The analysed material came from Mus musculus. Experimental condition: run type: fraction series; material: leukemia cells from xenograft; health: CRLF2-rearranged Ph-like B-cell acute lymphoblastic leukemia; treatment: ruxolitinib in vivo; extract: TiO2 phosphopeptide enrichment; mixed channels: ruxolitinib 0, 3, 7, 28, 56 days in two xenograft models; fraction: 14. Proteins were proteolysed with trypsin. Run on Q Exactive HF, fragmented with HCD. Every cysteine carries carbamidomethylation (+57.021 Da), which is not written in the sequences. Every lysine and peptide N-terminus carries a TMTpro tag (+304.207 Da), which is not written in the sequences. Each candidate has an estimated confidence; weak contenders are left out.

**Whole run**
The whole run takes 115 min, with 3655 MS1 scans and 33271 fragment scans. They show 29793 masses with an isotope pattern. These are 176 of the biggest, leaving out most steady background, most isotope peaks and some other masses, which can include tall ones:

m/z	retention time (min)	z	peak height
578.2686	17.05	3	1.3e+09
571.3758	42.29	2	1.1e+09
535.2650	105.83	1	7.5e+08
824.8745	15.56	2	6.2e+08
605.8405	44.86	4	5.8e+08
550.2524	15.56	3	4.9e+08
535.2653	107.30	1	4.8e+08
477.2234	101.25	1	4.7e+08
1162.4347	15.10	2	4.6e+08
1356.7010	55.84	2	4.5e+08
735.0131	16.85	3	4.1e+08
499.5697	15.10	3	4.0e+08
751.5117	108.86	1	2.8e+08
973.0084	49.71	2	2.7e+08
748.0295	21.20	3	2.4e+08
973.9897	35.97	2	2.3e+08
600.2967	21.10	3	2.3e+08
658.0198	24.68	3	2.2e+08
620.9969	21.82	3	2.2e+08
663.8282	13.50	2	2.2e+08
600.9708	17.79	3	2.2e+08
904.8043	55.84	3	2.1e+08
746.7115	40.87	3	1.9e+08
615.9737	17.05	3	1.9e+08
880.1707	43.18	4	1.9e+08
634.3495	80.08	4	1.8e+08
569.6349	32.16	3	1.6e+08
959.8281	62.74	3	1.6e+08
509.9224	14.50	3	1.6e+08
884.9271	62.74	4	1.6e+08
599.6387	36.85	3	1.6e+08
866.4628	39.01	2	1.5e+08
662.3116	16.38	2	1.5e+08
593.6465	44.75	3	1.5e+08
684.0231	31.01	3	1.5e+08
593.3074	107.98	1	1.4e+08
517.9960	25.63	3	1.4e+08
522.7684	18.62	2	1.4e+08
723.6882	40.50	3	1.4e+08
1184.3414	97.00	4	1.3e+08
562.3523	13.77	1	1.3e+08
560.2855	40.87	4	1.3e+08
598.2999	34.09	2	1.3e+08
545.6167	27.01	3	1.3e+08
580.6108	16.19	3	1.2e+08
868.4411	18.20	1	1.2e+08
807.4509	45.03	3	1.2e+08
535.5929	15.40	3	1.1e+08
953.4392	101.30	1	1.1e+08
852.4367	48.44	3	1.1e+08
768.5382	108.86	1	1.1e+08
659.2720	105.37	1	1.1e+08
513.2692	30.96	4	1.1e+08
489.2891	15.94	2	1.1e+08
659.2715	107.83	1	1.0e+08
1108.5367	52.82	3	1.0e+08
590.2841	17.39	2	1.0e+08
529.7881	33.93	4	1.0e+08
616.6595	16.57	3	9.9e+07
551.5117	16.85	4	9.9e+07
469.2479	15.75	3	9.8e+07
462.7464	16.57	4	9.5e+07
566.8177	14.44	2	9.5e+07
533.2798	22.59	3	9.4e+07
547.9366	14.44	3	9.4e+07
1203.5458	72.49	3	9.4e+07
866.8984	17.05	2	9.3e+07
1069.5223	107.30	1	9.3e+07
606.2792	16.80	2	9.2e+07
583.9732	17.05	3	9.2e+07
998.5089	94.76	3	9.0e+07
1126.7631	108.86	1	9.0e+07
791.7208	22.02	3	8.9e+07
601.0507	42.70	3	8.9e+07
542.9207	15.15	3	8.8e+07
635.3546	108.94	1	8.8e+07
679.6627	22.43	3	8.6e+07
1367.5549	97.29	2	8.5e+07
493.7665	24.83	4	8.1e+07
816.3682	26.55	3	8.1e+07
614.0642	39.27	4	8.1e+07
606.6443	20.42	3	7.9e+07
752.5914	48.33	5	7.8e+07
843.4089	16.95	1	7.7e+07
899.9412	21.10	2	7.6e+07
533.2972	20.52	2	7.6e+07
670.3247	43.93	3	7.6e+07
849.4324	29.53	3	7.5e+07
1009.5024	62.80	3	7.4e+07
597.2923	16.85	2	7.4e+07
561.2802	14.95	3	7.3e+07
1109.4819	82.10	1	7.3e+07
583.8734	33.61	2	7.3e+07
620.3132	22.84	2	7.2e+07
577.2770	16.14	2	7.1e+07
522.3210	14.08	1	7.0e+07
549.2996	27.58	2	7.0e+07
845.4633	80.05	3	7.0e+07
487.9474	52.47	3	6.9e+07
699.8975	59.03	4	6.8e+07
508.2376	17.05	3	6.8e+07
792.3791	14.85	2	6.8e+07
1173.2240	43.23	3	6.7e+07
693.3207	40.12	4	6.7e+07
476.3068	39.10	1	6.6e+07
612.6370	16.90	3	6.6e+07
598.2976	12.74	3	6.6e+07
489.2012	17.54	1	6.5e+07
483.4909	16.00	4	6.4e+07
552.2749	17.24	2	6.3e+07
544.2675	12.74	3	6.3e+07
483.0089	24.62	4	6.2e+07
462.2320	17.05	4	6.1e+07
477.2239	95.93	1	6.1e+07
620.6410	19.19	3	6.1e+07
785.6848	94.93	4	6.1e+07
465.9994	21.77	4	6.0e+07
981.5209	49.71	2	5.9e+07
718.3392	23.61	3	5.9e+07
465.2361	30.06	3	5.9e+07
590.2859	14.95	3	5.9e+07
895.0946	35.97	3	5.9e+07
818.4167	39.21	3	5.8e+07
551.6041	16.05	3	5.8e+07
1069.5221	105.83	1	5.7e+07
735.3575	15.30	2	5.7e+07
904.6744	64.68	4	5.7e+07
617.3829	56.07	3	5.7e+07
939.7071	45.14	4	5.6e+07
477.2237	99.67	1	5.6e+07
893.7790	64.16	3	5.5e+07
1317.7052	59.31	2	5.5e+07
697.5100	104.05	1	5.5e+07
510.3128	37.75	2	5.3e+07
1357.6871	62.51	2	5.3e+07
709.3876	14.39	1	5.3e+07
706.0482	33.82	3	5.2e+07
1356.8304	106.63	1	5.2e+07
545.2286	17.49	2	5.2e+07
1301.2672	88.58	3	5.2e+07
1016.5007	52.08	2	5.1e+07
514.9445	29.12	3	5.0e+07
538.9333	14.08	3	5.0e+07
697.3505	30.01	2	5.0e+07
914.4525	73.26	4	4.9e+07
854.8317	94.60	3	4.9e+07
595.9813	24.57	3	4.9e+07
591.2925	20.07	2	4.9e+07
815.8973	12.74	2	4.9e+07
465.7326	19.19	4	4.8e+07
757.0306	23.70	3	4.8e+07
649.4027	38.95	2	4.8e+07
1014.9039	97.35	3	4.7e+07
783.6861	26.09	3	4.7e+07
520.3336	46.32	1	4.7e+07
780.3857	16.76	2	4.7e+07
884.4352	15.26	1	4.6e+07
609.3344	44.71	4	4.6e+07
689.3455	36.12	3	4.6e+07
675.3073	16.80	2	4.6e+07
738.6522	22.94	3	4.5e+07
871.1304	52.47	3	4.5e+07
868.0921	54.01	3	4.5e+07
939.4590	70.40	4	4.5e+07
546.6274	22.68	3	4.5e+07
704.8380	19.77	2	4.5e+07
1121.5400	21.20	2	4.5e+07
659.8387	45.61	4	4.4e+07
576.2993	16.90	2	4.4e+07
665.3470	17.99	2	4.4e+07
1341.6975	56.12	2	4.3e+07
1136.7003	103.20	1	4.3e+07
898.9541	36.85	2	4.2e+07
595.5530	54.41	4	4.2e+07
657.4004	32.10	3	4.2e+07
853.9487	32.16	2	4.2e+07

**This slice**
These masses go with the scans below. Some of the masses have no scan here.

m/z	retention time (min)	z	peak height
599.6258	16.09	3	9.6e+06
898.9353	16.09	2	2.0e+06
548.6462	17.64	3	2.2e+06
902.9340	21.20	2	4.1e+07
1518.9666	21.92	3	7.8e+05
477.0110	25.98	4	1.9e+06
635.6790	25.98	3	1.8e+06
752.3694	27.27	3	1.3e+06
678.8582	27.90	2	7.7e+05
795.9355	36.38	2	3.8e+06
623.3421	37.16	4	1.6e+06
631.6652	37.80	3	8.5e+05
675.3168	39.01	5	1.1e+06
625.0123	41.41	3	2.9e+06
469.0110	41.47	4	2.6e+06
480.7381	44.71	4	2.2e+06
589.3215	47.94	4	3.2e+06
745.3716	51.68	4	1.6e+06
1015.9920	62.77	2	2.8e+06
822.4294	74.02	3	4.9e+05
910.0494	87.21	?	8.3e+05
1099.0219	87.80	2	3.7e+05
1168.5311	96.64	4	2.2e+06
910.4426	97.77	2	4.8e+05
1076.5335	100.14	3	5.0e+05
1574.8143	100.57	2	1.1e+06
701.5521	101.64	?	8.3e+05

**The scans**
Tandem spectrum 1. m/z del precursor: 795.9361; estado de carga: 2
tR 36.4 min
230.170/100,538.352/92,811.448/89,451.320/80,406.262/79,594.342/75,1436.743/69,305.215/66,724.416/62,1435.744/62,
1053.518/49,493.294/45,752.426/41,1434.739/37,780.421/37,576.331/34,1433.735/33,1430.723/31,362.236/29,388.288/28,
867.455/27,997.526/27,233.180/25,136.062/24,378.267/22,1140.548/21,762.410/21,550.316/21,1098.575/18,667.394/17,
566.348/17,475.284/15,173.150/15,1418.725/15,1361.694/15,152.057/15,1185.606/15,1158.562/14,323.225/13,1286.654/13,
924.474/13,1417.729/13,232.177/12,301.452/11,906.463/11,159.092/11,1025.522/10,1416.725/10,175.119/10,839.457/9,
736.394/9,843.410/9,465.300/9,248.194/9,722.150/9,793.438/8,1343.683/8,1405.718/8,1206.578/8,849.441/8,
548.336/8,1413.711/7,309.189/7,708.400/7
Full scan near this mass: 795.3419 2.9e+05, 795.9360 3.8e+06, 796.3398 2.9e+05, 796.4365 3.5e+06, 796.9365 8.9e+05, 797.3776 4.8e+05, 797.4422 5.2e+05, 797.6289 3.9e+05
Peak identities: 451.320 y1, 538.352 y2, 667.394 y3, 724.416 y4, 811.448 y5, 997.526 y6, 1098.575 y7, 1185.606 y8, 406.262 b1, 493.294 b2, 594.342 b3, 780.421 b4, 867.455 b5, 924.474 b6, 1053.518 b7, 1140.548 b8, 793.438 y5-H2O, 475.284 b2-H2O, 576.331 b3-H2O, 762.410 b4-H2O, 849.441 b5-H2O, 906.463 b6-H2O, 378.267 a1, 465.300 a2, 566.348 a3, 752.426 a4, 839.457 a5, 1025.522 a7, 159.092 imm W, 305.215 intact tag
Leading candidate: TSTWSGESK (confidence 99%)

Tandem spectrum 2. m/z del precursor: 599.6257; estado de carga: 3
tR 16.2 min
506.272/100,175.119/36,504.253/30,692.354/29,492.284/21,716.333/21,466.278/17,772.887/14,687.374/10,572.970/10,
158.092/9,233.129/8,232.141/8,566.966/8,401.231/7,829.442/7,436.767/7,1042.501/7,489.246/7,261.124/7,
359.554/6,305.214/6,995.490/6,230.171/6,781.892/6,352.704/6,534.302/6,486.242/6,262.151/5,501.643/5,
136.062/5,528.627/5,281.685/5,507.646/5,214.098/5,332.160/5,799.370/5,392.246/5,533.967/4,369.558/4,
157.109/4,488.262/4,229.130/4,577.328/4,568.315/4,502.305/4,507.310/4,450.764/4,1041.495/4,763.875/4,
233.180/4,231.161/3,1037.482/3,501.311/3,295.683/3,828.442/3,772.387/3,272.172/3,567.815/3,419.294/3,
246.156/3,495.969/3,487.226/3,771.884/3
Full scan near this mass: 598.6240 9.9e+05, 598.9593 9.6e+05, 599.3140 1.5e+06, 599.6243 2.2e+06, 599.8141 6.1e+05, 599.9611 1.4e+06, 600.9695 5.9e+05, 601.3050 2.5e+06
Peak identities: 175.119 y1, 262.151 y2, 504.253 y4, 716.333 y6, 231.161 b1²⁺, 295.683 b2²⁺, 352.704 b3²⁺, 401.231 b4²⁺, 450.764 b5²⁺, 157.109 y1-H2O, 158.092 y1-NH3, 486.242 y4-H2O, 487.226 y4-NH3, 799.370 y7-H3PO4, 995.490 y9-H3PO4, 687.374 b3-NH3, 492.284 b6-H3PO4²⁺, 566.966 precursor-H3PO4³⁺, 305.214 intact tag
Leading candidate: RENPVT(+79.97)PDQNSR (confidence 99%)

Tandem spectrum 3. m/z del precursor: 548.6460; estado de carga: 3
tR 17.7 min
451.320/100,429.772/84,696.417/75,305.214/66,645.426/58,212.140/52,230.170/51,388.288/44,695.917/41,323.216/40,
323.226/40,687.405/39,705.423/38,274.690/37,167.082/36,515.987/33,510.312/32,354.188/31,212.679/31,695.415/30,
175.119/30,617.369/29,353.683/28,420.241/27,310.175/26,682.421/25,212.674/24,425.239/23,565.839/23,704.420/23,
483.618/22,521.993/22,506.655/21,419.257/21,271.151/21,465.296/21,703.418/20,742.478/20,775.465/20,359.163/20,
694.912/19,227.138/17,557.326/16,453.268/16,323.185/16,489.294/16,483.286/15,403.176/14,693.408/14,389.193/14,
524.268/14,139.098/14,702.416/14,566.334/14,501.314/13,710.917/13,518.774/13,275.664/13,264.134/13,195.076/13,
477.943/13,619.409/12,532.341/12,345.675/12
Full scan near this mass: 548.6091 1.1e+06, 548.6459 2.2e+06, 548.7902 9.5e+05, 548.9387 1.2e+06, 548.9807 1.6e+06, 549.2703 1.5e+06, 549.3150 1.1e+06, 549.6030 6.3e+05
Peak identities: 451.320 y1, 274.690 y2²⁺, 619.409 y3, 465.296 y6²⁺, 617.369 b3-H3PO4, 515.987 precursor-H3PO4³⁺, 305.214 intact tag
Leading candidate: SRS(+79.97)PGRAPK (confidence 50%) or S(+79.97)RSPGRAPK (confidence 40%)
The peaks do not settle the modification site.

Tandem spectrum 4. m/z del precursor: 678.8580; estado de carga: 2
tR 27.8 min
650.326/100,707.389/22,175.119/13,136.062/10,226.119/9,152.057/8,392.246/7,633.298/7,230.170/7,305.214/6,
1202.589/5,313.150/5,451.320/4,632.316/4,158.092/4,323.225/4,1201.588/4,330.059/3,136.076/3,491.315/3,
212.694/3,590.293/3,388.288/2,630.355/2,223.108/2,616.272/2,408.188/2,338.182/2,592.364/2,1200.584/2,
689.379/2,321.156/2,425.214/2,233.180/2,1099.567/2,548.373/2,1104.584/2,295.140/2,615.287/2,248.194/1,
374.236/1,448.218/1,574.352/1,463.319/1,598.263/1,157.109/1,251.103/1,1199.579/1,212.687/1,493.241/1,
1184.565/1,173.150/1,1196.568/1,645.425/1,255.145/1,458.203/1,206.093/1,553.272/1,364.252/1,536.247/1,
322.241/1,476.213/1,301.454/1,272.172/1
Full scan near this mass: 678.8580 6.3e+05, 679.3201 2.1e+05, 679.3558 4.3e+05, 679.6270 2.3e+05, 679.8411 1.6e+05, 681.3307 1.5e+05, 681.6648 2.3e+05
Peak identities: 175.119 y1, 338.182 y2, 425.214 y3, 553.272 y4, 650.326 y5, 392.246 b1, 491.315 b2, 592.364 b3, 707.389 b4, 157.109 y1-H2O, 158.092 y1-NH3, 321.156 y2-NH3, 408.188 y3-NH3, 536.247 y4-NH3, 632.316 y5-H2O, 633.298 y5-NH3, 574.352 b3-H2O, 689.379 b4-H2O, 364.252 a1, 463.319 a2, 223.108 int SY-CO, 226.119 int PQ, 251.103 int SY, 295.140 int PQS-H2O, 313.150 int PQS, 476.213 int PQSY, 136.076 imm Y, 305.214 intact tag
Leading candidate: SVTDPQSYR (confidence 99%)

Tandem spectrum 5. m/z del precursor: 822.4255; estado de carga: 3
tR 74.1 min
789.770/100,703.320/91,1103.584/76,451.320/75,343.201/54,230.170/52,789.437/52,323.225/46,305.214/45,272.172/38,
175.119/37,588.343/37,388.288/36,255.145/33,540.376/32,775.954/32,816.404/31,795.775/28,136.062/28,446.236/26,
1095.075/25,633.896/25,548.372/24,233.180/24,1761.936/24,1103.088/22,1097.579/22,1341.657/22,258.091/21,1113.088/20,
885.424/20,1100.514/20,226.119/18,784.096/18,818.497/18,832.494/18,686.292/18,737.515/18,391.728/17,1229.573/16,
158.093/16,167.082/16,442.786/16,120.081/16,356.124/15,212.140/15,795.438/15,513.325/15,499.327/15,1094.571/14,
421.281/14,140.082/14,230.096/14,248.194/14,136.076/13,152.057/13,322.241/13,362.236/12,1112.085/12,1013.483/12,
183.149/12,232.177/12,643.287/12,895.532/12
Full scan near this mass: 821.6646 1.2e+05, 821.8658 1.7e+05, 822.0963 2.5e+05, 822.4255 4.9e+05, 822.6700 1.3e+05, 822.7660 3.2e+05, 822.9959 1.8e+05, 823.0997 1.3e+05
Peak identities: 175.119 y1, 272.172 y2, 446.236 y4, 703.320 y6, 816.404 y7, 362.236 b1, 513.325 b7²⁺, 633.896 b9²⁺, 158.093 y1-NH3, 255.145 y2-NH3, 686.292 y6-NH3, 885.424 y8-H3PO4, 1013.483 y9-H3PO4, 1100.514 y10-H3PO4, 1341.657 y12-H3PO4, 588.343 b3-NH3, 343.201 b4-NH3²⁺, 391.728 b5-NH3²⁺, 895.532 b6-NH3, 775.954 b12-H3PO4²⁺, 832.494 b13-H3PO4²⁺, 789.437 precursor-H3PO4³⁺, 421.281 int PPLI, 305.214 intact tag, 789.770 precursor-H3PO4³⁺ iso1
Leading candidate: GSRPPLILQSQS(+79.97)LPCSSPR via the M+1 peak (confidence 90%)

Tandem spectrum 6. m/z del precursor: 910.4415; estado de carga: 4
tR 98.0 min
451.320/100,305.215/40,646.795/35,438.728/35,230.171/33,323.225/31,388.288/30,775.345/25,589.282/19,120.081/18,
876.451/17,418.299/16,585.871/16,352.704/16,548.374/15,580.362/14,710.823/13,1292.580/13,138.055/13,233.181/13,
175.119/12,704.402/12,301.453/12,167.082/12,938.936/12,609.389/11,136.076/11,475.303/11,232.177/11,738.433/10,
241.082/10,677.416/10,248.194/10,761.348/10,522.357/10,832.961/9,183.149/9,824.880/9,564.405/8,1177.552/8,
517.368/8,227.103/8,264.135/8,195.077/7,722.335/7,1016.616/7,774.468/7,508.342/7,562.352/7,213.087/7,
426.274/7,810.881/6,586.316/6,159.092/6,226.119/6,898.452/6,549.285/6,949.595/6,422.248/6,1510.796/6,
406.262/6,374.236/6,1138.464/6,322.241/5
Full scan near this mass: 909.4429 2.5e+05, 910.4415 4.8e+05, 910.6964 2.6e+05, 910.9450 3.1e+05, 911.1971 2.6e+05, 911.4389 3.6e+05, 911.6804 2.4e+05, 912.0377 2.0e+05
Peak identities: 451.320 y1, 522.357 y2, 609.389 y3, 738.433 y4, 585.871 y5²⁺, 704.402 b4, 352.704 b4²⁺, 876.451 b6, 438.728 b6²⁺, 1177.552 b8, 589.282 b8²⁺, 1292.580 b9, 646.795 b9²⁺, 710.823 b10²⁺, 775.345 b11²⁺, 824.880 b12²⁺, 938.936 b14²⁺, 832.961 y9-H3PO4²⁺, 562.352 int KE, 120.081 imm F, 136.076 imm Y, 159.092 imm W, 305.215 intact tag
Leading candidate: GRADGDWDDQEVLDYFS(+79.97)DKESAK (confidence 85%) or GRADGDWDDQEVLDY(+79.97)FSDKESAK (confidence 15%)
The peaks do not settle the modification site.

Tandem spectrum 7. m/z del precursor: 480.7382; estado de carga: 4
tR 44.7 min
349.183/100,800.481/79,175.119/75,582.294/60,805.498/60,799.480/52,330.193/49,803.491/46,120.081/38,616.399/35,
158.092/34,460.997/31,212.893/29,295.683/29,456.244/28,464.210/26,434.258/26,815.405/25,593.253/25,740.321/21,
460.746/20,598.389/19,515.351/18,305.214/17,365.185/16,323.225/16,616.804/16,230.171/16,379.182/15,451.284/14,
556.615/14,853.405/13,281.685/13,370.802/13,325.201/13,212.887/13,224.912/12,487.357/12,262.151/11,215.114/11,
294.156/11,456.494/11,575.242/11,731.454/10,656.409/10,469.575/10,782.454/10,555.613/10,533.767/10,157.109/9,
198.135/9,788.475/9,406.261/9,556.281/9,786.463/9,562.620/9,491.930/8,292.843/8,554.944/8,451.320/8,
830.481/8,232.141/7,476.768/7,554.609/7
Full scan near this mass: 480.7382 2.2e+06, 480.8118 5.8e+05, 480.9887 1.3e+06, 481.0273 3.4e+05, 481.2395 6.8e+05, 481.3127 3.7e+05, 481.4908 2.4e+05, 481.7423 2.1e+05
Peak identities: 175.119 y1, 262.151 y2, 349.183 y3, 464.210 y4, 593.253 y5, 740.321 y6, 853.405 y7, 533.767 y9²⁺, 582.294 y10²⁺, 434.258 b1, 295.683 b2²⁺, 379.182 b3²⁺, 157.109 y1-H2O, 158.092 y1-NH3, 575.242 y5-H2O, 616.804 y11-H3PO4²⁺, 330.193 b3-H3PO4²⁺, 406.261 a1, 456.244 precursor-H3PO4⁴⁺, 120.081 imm F, 305.214 intact tag, 456.494 precursor-H3PO4⁴⁺ iso1
Leading candidate: ERS(+79.97)PGRLFEDSSR (confidence 99%)

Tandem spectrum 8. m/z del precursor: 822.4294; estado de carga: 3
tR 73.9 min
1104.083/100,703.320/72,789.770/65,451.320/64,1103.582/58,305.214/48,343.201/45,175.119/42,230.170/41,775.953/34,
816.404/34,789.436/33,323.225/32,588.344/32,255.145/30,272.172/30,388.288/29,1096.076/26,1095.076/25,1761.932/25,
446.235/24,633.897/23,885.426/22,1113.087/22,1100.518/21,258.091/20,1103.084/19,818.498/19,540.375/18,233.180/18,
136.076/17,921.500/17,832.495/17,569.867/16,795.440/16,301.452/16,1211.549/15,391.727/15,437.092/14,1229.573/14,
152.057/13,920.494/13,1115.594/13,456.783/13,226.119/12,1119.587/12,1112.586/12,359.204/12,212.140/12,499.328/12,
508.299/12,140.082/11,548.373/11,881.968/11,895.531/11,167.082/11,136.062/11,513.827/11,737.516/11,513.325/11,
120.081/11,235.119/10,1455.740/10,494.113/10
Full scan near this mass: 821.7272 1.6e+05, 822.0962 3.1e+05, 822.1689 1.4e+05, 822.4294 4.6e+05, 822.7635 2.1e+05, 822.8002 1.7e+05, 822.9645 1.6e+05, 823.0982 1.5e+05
Peak identities: 175.119 y1, 272.172 y2, 359.204 y3, 446.235 y4, 703.320 y6, 816.404 y7, 456.783 b6²⁺, 513.325 b7²⁺, 569.867 b8²⁺, 633.897 b9²⁺, 255.145 y2-NH3, 885.426 y8-H3PO4, 1100.518 y10-H3PO4, 588.344 b3-NH3, 343.201 b4-NH3²⁺, 391.727 b5-NH3²⁺, 895.531 b6-NH3, 775.953 b12-H3PO4²⁺, 832.495 b13-H3PO4²⁺, 921.500 b14-NH3²⁺, 789.436 precursor-H3PO4³⁺, 305.214 intact tag, 513.827 b7²⁺ iso1, 789.770 precursor-H3PO4³⁺ iso1
Leading candidate: GSRPPLILQSQS(+79.97)LPCSSPR via the M+1 peak (confidence 98%)

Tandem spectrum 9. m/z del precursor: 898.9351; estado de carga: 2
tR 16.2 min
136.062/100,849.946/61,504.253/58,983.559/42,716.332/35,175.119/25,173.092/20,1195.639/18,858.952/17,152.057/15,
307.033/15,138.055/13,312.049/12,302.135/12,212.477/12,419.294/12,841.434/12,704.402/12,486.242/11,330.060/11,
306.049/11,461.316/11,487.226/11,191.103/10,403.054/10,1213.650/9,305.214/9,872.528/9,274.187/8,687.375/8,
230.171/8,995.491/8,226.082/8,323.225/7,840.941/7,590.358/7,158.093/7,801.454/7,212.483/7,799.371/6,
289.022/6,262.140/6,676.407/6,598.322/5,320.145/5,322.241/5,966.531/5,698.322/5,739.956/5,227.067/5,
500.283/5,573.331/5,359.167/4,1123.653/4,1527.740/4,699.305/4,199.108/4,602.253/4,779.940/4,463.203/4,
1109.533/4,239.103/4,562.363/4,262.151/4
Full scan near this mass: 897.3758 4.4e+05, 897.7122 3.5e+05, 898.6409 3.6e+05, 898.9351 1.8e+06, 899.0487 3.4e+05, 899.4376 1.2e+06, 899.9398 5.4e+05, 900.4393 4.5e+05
Same neutral mass as scan 2, at another charge and at about the same time. Recurring here: that scan's y1, y2, y4 and y6.
Peak identities: 175.119 y1, 262.151 y2, 504.253 y4, 716.332 y6, 461.316 b1, 590.358 b2, 704.402 b3, 801.454 b4, 158.093 y1-NH3, 359.167 y3-NH3, 486.242 y4-H2O, 487.226 y4-NH3, 602.253 y5-NH3, 698.322 y6-H2O, 699.305 y6-NH3, 799.371 y7-H3PO4, 995.491 y9-H3PO4, 1109.533 y10-H3PO4, 573.331 b2-NH3, 687.375 b3-NH3, 983.559 b6-H3PO4, 1195.639 b8-H3PO4, 598.322 b8-H3PO4²⁺, 562.363 a2, 676.407 a3, 849.946 precursor-H3PO4²⁺, 305.214 intact tag
Leading candidate: RENPVT(+79.97)PDQNSR (confidence 99%)

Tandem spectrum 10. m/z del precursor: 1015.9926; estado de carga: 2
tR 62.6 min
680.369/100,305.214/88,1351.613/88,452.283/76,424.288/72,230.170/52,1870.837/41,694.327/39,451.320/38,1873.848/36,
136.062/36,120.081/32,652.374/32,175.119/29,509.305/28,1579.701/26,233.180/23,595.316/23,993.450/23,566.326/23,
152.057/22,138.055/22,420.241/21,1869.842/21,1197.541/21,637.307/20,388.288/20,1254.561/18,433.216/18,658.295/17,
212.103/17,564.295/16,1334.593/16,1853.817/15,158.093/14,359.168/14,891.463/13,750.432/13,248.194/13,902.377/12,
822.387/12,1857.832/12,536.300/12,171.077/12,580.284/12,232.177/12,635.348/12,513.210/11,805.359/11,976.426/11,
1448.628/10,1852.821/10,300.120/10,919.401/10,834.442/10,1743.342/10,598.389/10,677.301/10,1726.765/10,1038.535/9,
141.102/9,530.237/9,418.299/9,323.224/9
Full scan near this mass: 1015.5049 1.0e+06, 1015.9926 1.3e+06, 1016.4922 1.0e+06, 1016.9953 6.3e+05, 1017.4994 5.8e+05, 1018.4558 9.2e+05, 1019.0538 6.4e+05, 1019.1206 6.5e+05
Peak identities: 175.119 y1, 433.216 y4, 580.284 y5, 637.307 y6, 694.327 y7, 822.387 y8, 993.450 y10, 1197.541 y12, 1254.561 y13, 1351.613 y14, 1579.701 y17, 452.283 b1, 509.305 b2, 566.326 b3, 680.369 b4, 834.442 b6, 891.463 b7, 1038.535 b8, 158.093 y1-NH3, 359.168 y3-NH3, 677.301 y7-NH3, 805.359 y8-NH3, 919.401 y9-NH3, 976.426 y10-NH3, 1334.593 y14-NH3, 1448.628 y15-NH3, 424.288 a1, 652.374 a4, 212.103 int NP, 530.237 int PGGFGN, 120.081 imm F, 305.214 intact tag
Leading candidate: FGGNPGGFGNQGGFGNSR (confidence 99%)

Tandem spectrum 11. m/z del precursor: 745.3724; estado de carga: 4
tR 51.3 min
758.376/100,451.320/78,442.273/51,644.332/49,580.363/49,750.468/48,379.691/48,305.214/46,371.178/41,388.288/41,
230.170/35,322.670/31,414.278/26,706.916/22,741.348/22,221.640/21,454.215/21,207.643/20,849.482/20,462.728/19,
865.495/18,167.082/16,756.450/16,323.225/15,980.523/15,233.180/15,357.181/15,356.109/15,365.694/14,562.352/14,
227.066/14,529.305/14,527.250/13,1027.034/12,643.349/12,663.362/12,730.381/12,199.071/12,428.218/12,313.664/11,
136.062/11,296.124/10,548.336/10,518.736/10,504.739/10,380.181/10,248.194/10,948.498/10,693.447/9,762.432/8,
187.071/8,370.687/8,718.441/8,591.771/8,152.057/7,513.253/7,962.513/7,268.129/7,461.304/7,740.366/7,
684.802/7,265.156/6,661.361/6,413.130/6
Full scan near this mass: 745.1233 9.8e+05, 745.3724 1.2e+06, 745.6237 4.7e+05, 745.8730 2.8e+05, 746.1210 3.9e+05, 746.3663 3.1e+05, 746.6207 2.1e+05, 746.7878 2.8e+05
Peak identities: 451.320 y1, 580.363 y2, 693.447 y3, 750.468 y4, 865.495 y5, 980.523 y6, 706.916 y7²⁺, 756.450 y8²⁺, 849.482 y10²⁺, 442.273 b1, 221.640 b1²⁺, 529.305 b2, 265.156 b2²⁺, 644.332 b3, 322.670 b3²⁺, 758.376 b4, 379.691 b4²⁺, 428.218 b5²⁺, 562.352 y2-H2O, 962.513 y6-H2O, 313.664 b3-H2O²⁺, 740.366 b4-H2O, 741.348 b4-NH3, 370.687 b4-H2O²⁺, 371.178 b4-NH3²⁺, 462.728 b6-H3PO4²⁺, 527.250 b7-H3PO4²⁺, 591.771 b8-H3PO4²⁺, 684.802 b10-H3PO4²⁺, 414.278 a1, 730.381 a4, 187.071 int EG, 548.336 int KD, 663.362 int KDD, 718.441 int GEVK, 762.432 int VKDD, 305.214 intact tag
Leading candidate: HSDNPS(+79.97)EEGEVKDDGLEK via the M+1 peak (confidence 99%)

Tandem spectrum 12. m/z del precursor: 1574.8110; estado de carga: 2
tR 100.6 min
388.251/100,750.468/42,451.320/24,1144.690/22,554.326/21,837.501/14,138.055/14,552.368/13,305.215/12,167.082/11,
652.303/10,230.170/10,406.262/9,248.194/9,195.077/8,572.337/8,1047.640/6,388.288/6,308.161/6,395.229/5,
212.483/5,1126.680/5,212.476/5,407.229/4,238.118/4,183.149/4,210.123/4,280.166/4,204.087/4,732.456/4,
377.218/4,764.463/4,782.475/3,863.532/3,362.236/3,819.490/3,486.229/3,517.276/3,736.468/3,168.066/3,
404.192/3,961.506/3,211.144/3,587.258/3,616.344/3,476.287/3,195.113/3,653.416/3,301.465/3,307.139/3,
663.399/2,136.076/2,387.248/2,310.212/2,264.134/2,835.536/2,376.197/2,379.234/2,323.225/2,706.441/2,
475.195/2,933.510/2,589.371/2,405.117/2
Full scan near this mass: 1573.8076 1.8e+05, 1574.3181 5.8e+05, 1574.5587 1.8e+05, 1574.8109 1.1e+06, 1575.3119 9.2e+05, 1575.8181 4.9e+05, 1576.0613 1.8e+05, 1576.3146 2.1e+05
Peak identities: 451.320 y1, 552.368 y2, 653.416 y3, 750.468 y4, 837.501 y5, 1047.640 y7, 1144.690 y8, 486.229 b1, 732.456 y4-H2O, 819.490 y5-H2O, 1126.680 y8-H2O, 572.337 b3-H3PO4, 652.303 b3-H2O, 782.475 b5-H3PO4, 395.229 int PSPL, 475.195 int S(+79.97)PPL, 305.215 intact tag
Leading candidate: T(+79.97)PSPLALEDTVELSS(+79.97)PPLSPTTK (confidence 65%) or TPS(+79.97)PLALEDTVELSS(+79.97)PPLSPTTK (confidence 10%) or T(+79.97)PSPLALEDTVELS(+79.97)SPPLSPTTK (confidence 10%)
The peaks do not settle the modification site.

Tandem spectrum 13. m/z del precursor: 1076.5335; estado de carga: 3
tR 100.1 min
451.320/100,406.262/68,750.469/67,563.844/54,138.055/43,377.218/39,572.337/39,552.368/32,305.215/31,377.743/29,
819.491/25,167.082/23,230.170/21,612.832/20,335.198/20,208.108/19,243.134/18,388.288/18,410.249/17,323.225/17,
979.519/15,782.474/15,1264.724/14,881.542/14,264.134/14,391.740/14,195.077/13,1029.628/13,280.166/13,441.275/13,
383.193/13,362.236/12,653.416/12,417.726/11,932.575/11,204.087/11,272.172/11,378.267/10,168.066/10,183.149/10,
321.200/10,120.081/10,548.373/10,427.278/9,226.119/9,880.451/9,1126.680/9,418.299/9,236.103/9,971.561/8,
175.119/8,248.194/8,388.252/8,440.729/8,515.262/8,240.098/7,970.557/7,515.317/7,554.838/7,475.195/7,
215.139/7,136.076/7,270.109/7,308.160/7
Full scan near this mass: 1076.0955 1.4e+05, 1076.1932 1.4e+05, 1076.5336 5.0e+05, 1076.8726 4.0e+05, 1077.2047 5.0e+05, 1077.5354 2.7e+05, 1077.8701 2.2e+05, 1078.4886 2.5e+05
Peak identities: none made
Leading candidate: unidentified

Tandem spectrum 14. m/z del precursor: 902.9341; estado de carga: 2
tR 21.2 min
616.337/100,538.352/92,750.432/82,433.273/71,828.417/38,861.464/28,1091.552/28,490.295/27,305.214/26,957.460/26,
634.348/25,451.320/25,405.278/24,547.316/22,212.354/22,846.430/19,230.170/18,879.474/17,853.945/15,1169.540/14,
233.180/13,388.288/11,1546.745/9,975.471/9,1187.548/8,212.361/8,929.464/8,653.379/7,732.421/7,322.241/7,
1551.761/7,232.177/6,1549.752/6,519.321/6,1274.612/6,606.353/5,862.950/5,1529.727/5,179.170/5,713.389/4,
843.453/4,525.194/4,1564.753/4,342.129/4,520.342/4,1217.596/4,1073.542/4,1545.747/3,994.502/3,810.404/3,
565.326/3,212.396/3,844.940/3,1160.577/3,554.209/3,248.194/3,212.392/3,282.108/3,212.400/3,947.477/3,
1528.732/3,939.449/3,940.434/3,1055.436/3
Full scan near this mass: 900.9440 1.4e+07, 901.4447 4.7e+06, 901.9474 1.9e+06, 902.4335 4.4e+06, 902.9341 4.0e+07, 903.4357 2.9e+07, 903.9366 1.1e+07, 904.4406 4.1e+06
Peak identities: 451.320 y1, 538.352 y2, 653.379 y3, 750.432 y4, 879.474 y5, 994.502 y6, 1091.552 y7, 433.273 b1, 490.295 b2, 547.316 b3, 1055.436 b7, 520.342 y2-H2O, 732.421 y4-H2O, 861.464 y5-H2O, 1073.542 y7-H2O, 1160.577 y8-H3PO4, 1217.596 y9-H3PO4, 1274.612 y10-H3PO4, 616.337 b4-H3PO4, 713.389 b5-H3PO4, 828.417 b6-H3PO4, 957.460 b7-H3PO4, 1169.540 b9-H3PO4, 405.278 a1, 519.321 a3, 853.945 precursor-H3PO4²⁺, 342.129 int PDE, 554.209 int PDEPD, 305.214 intact tag
Leading candidate: QGGS(+79.97)PDEPDSK (confidence 99%)

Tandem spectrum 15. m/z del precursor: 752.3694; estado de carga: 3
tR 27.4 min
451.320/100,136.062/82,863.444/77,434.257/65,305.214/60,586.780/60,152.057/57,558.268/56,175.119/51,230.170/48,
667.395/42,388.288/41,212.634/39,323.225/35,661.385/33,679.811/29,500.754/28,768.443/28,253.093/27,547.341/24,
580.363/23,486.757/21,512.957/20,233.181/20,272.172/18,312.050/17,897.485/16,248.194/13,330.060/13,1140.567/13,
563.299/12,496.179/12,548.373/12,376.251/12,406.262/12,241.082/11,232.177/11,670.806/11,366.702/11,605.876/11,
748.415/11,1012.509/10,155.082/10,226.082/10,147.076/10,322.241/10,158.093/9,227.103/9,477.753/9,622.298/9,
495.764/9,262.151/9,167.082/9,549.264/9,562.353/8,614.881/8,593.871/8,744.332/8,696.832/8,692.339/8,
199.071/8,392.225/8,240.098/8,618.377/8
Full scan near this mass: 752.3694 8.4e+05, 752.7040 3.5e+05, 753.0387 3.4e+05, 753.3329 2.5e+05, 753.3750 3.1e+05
Peak identities: 451.320 y1, 580.363 y2, 667.395 y3, 768.443 y4, 897.485 y5, 1012.509 y6, 1140.567 y8, 696.832 y10²⁺, 434.257 b1, 547.341 b2, 661.385 b3, 748.415 b4, 863.444 b5, 500.754 b6²⁺, 558.268 b7²⁺, 586.780 b8²⁺, 622.298 b9²⁺, 679.811 b10²⁺, 744.332 b11²⁺, 562.353 y2-H2O, 549.264 b7-H2O²⁺, 670.806 b10-H2O²⁺, 406.262 a1, 253.093 int N(+0.98)H, 305.214 intact tag
Leading candidate: ELNSN(+0.98)HDGADETSEK (confidence 99%)

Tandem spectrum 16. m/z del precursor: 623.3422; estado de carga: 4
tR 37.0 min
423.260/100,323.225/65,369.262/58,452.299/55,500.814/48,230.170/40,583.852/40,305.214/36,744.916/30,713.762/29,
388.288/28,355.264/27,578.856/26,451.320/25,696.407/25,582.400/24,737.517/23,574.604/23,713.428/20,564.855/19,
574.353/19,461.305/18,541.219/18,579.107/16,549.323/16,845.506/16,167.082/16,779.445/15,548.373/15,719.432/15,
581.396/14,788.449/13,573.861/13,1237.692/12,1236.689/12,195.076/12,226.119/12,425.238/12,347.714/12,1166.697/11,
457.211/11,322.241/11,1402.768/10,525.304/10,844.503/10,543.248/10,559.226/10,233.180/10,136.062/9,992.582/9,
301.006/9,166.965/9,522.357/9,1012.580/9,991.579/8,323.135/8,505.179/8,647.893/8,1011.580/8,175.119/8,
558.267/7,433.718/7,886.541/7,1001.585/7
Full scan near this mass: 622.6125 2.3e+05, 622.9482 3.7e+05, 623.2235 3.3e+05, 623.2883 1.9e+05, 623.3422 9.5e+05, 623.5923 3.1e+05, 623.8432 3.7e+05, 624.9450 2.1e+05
Peak identities: 451.320 y1, 522.357 y2, 500.814 y6²⁺, 737.517 b1, 369.262 b1²⁺, 886.541 y5-NH3, 1166.697 y8-H3PO4, 583.852 y8-H3PO4²⁺, 696.407 y10-H3PO4²⁺, 452.299 b3-H3PO4²⁺, 564.855 b5-H3PO4²⁺, 305.214 intact tag
Leading candidate: KPS(+79.97)PQPS(+79.97)PPRQAK (confidence 99%)

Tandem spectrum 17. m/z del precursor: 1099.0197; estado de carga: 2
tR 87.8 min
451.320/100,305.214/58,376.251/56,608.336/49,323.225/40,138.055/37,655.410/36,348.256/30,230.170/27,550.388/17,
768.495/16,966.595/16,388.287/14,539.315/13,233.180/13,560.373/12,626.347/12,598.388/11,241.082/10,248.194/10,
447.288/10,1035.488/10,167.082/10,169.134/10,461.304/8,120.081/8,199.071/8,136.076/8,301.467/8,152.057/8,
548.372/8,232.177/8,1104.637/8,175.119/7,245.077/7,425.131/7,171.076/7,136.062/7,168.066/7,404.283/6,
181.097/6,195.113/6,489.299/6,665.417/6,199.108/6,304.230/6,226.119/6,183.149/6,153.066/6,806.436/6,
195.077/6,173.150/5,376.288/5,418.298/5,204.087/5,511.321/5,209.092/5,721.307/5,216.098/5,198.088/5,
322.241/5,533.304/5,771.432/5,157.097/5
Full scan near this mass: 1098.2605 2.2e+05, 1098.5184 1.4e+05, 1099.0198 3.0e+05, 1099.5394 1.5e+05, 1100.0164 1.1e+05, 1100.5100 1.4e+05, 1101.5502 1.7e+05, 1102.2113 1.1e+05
Peak identities: 451.320 y1, 598.388 y2, 655.410 y3, 768.495 y4, 966.595 y6, 376.251 b1, 539.315 b2, 608.336 b3-H3PO4, 806.436 b5-H3PO4, 348.256 a1, 511.321 a2, 181.097 int PT-H2O, 199.108 int PT, 120.081 imm F, 136.076 imm Y, 305.214 intact tag
Leading candidate: AYS(+79.97)PTCS(+79.97)PTLGFK (confidence 60%) or AYSPT(+79.97)CS(+79.97)PTLGFK (confidence 35%)
The peaks do not settle the modification site.

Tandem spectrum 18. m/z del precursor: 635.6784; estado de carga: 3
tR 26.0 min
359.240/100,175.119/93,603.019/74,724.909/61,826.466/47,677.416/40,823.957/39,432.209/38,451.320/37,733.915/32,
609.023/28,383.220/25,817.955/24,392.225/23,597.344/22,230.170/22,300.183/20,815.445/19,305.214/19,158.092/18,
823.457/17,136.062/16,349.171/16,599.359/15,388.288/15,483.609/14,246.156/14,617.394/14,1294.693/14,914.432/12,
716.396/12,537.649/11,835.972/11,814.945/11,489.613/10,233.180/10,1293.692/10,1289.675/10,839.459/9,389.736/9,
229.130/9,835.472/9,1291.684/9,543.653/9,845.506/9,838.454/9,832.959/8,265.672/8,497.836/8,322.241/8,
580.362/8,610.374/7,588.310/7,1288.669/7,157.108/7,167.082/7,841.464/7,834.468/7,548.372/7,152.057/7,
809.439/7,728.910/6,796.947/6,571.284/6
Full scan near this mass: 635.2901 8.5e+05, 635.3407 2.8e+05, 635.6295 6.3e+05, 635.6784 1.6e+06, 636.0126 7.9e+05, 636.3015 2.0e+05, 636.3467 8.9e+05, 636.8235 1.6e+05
Peak identities: 175.119 y1, 246.156 y2, 359.240 y3, 588.310 y5, 157.108 y1-H2O, 158.092 y1-NH3, 229.130 y2-NH3, 571.284 y5-NH3, 914.432 y8-H3PO4, 610.374 b5-H3PO4²⁺, 724.909 b7-H3PO4²⁺, 603.019 precursor-H3PO4³⁺, 305.214 intact tag
Leading candidate: KREQS(+79.97)NDIAR (confidence 98%)

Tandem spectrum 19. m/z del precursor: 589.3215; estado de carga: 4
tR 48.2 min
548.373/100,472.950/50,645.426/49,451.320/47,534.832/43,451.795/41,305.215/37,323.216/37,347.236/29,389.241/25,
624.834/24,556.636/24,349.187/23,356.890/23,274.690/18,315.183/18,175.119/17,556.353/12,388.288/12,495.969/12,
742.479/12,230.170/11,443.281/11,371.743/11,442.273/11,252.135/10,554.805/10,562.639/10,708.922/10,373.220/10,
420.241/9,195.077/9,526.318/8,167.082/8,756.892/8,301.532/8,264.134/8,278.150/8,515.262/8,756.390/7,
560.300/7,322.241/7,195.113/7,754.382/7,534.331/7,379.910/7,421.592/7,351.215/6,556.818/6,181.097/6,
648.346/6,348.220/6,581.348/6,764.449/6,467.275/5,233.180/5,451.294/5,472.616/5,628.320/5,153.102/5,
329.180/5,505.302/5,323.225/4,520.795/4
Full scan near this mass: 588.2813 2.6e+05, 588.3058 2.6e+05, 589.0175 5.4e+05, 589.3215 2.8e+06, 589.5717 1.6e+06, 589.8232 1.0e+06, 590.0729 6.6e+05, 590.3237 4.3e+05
Peak identities: none made
Leading candidate: no peptide assigned

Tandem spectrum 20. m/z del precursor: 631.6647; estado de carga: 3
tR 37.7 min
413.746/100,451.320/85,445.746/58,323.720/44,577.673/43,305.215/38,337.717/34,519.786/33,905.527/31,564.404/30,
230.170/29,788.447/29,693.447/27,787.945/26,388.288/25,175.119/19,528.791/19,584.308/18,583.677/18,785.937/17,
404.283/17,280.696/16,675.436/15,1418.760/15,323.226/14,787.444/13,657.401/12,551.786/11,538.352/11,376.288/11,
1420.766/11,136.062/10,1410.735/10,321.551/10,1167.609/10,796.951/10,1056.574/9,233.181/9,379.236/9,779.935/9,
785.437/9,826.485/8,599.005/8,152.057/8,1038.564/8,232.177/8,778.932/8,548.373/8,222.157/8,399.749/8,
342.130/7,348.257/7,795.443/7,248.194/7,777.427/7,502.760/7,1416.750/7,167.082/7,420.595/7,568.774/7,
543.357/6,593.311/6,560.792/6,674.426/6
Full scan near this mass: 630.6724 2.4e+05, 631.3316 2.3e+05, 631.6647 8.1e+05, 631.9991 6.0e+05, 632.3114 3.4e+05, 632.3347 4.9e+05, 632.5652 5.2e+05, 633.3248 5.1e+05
Peak identities: 451.320 y1, 564.404 y2, 693.447 y3, 905.527 y5, 404.283 b1, 280.696 b2²⁺, 674.426 b3, 337.717 b3²⁺, 675.436 y3-H2O, 543.357 b2-NH3, 657.401 b3-NH3, 445.746 b5-H3PO4²⁺, 551.786 b7-H3PO4²⁺, 376.288 a1, 599.005 precursor-H3PO4³⁺, 342.130 int PDE, 305.215 intact tag
Leading candidate: VRNM(+15.99)S(+79.97)PDEIK (confidence 99%)

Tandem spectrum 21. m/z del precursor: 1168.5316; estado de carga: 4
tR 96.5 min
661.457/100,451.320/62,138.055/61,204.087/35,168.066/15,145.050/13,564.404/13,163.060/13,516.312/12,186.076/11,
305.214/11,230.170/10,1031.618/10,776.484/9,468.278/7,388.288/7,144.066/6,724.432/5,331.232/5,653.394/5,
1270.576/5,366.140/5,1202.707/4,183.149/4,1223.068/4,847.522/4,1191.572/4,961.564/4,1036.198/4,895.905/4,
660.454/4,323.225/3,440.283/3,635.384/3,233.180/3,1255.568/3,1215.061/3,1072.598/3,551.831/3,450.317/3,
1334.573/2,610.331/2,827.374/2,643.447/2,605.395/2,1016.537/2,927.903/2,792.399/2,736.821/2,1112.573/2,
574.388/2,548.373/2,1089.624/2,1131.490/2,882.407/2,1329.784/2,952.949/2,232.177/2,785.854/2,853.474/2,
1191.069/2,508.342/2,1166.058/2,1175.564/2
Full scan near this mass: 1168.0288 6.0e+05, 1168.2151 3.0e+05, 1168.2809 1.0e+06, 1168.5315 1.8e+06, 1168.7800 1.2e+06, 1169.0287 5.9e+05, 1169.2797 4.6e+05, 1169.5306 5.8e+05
Peak identities: none made
Leading candidate: not identified

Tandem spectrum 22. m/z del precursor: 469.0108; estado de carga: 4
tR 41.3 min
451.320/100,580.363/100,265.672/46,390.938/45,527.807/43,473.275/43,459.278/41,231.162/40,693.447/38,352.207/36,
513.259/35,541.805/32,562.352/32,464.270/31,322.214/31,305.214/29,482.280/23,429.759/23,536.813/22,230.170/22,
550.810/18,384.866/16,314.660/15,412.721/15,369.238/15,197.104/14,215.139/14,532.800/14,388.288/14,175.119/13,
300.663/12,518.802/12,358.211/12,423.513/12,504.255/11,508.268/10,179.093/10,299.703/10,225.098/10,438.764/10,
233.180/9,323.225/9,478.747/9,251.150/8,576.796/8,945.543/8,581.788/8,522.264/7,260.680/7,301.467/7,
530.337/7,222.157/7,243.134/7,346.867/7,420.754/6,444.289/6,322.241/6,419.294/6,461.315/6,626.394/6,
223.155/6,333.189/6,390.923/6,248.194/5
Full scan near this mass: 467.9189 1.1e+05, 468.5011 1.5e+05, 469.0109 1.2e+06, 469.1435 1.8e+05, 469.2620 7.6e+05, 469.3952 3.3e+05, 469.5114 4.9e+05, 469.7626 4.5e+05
Peak identities: 451.320 y1, 580.363 y2, 693.447 y3, 461.315 b1, 231.162 b1²⁺, 314.660 b2²⁺, 478.747 b5²⁺, 522.264 b6²⁺, 562.352 y2-H2O, 530.337 b2-H3PO4, 265.672 b2-H3PO4²⁺, 322.214 b3-H3PO4²⁺, 412.721 b4-H2O²⁺, 429.759 b5-H3PO4²⁺, 945.543 b6-H3PO4, 473.275 b6-H3PO4²⁺, 513.259 b6-H2O²⁺, 541.805 b7-H3PO4²⁺, 581.788 b7-H2O²⁺, 197.104 int SH-CO, 215.139 int LT, 223.155 int HL-CO, 225.098 int SH, 243.134 int LE, 251.150 int HL, 305.214 intact tag
Leading candidate: RS(+79.97)LTNSHLEK (confidence 99%)

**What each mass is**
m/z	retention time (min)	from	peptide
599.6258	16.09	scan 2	RENPVT(+79.97)PDQNSR
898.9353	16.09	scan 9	RENPVT(+79.97)PDQNSR
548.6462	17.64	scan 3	SRS(+79.97)PGRAPK (site uncertain)
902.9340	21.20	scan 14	QGGS(+79.97)PDEPDSK
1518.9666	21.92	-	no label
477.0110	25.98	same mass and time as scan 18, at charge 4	KREQS(+79.97)NDIAR
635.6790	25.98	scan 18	KREQS(+79.97)NDIAR
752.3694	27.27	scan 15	ELNSN(+0.98)HDGADETSEK
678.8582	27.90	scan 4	SVTDPQSYR
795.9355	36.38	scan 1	TSTWSGESK
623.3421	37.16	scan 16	KPS(+79.97)PQPS(+79.97)PPRQAK
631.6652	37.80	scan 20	VRNM(+15.99)S(+79.97)PDEIK
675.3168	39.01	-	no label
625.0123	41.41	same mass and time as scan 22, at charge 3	RS(+79.97)LTNSHLEK
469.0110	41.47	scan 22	RS(+79.97)LTNSHLEK
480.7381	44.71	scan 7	ERS(+79.97)PGRLFEDSSR
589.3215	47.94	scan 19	no label
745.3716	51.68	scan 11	HSDNPS(+79.97)EEGEVKDDGLEK via the M+1 peak
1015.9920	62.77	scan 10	FGGNPGGFGNQGGFGNSR
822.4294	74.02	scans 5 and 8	GSRPPLILQSQS(+79.97)LPCSSPR via the M+1 peak
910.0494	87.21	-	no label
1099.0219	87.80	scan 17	AYS(+79.97)PTCS(+79.97)PTLGFK (site uncertain)
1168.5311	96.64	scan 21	no label
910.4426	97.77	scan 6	GRADGDWDDQEVLDYFS(+79.97)DKESAK (site uncertain)
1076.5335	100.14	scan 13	no label
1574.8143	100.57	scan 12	T(+79.97)PSPLALEDTVELSS(+79.97)PPLSPTTK (site uncertain)
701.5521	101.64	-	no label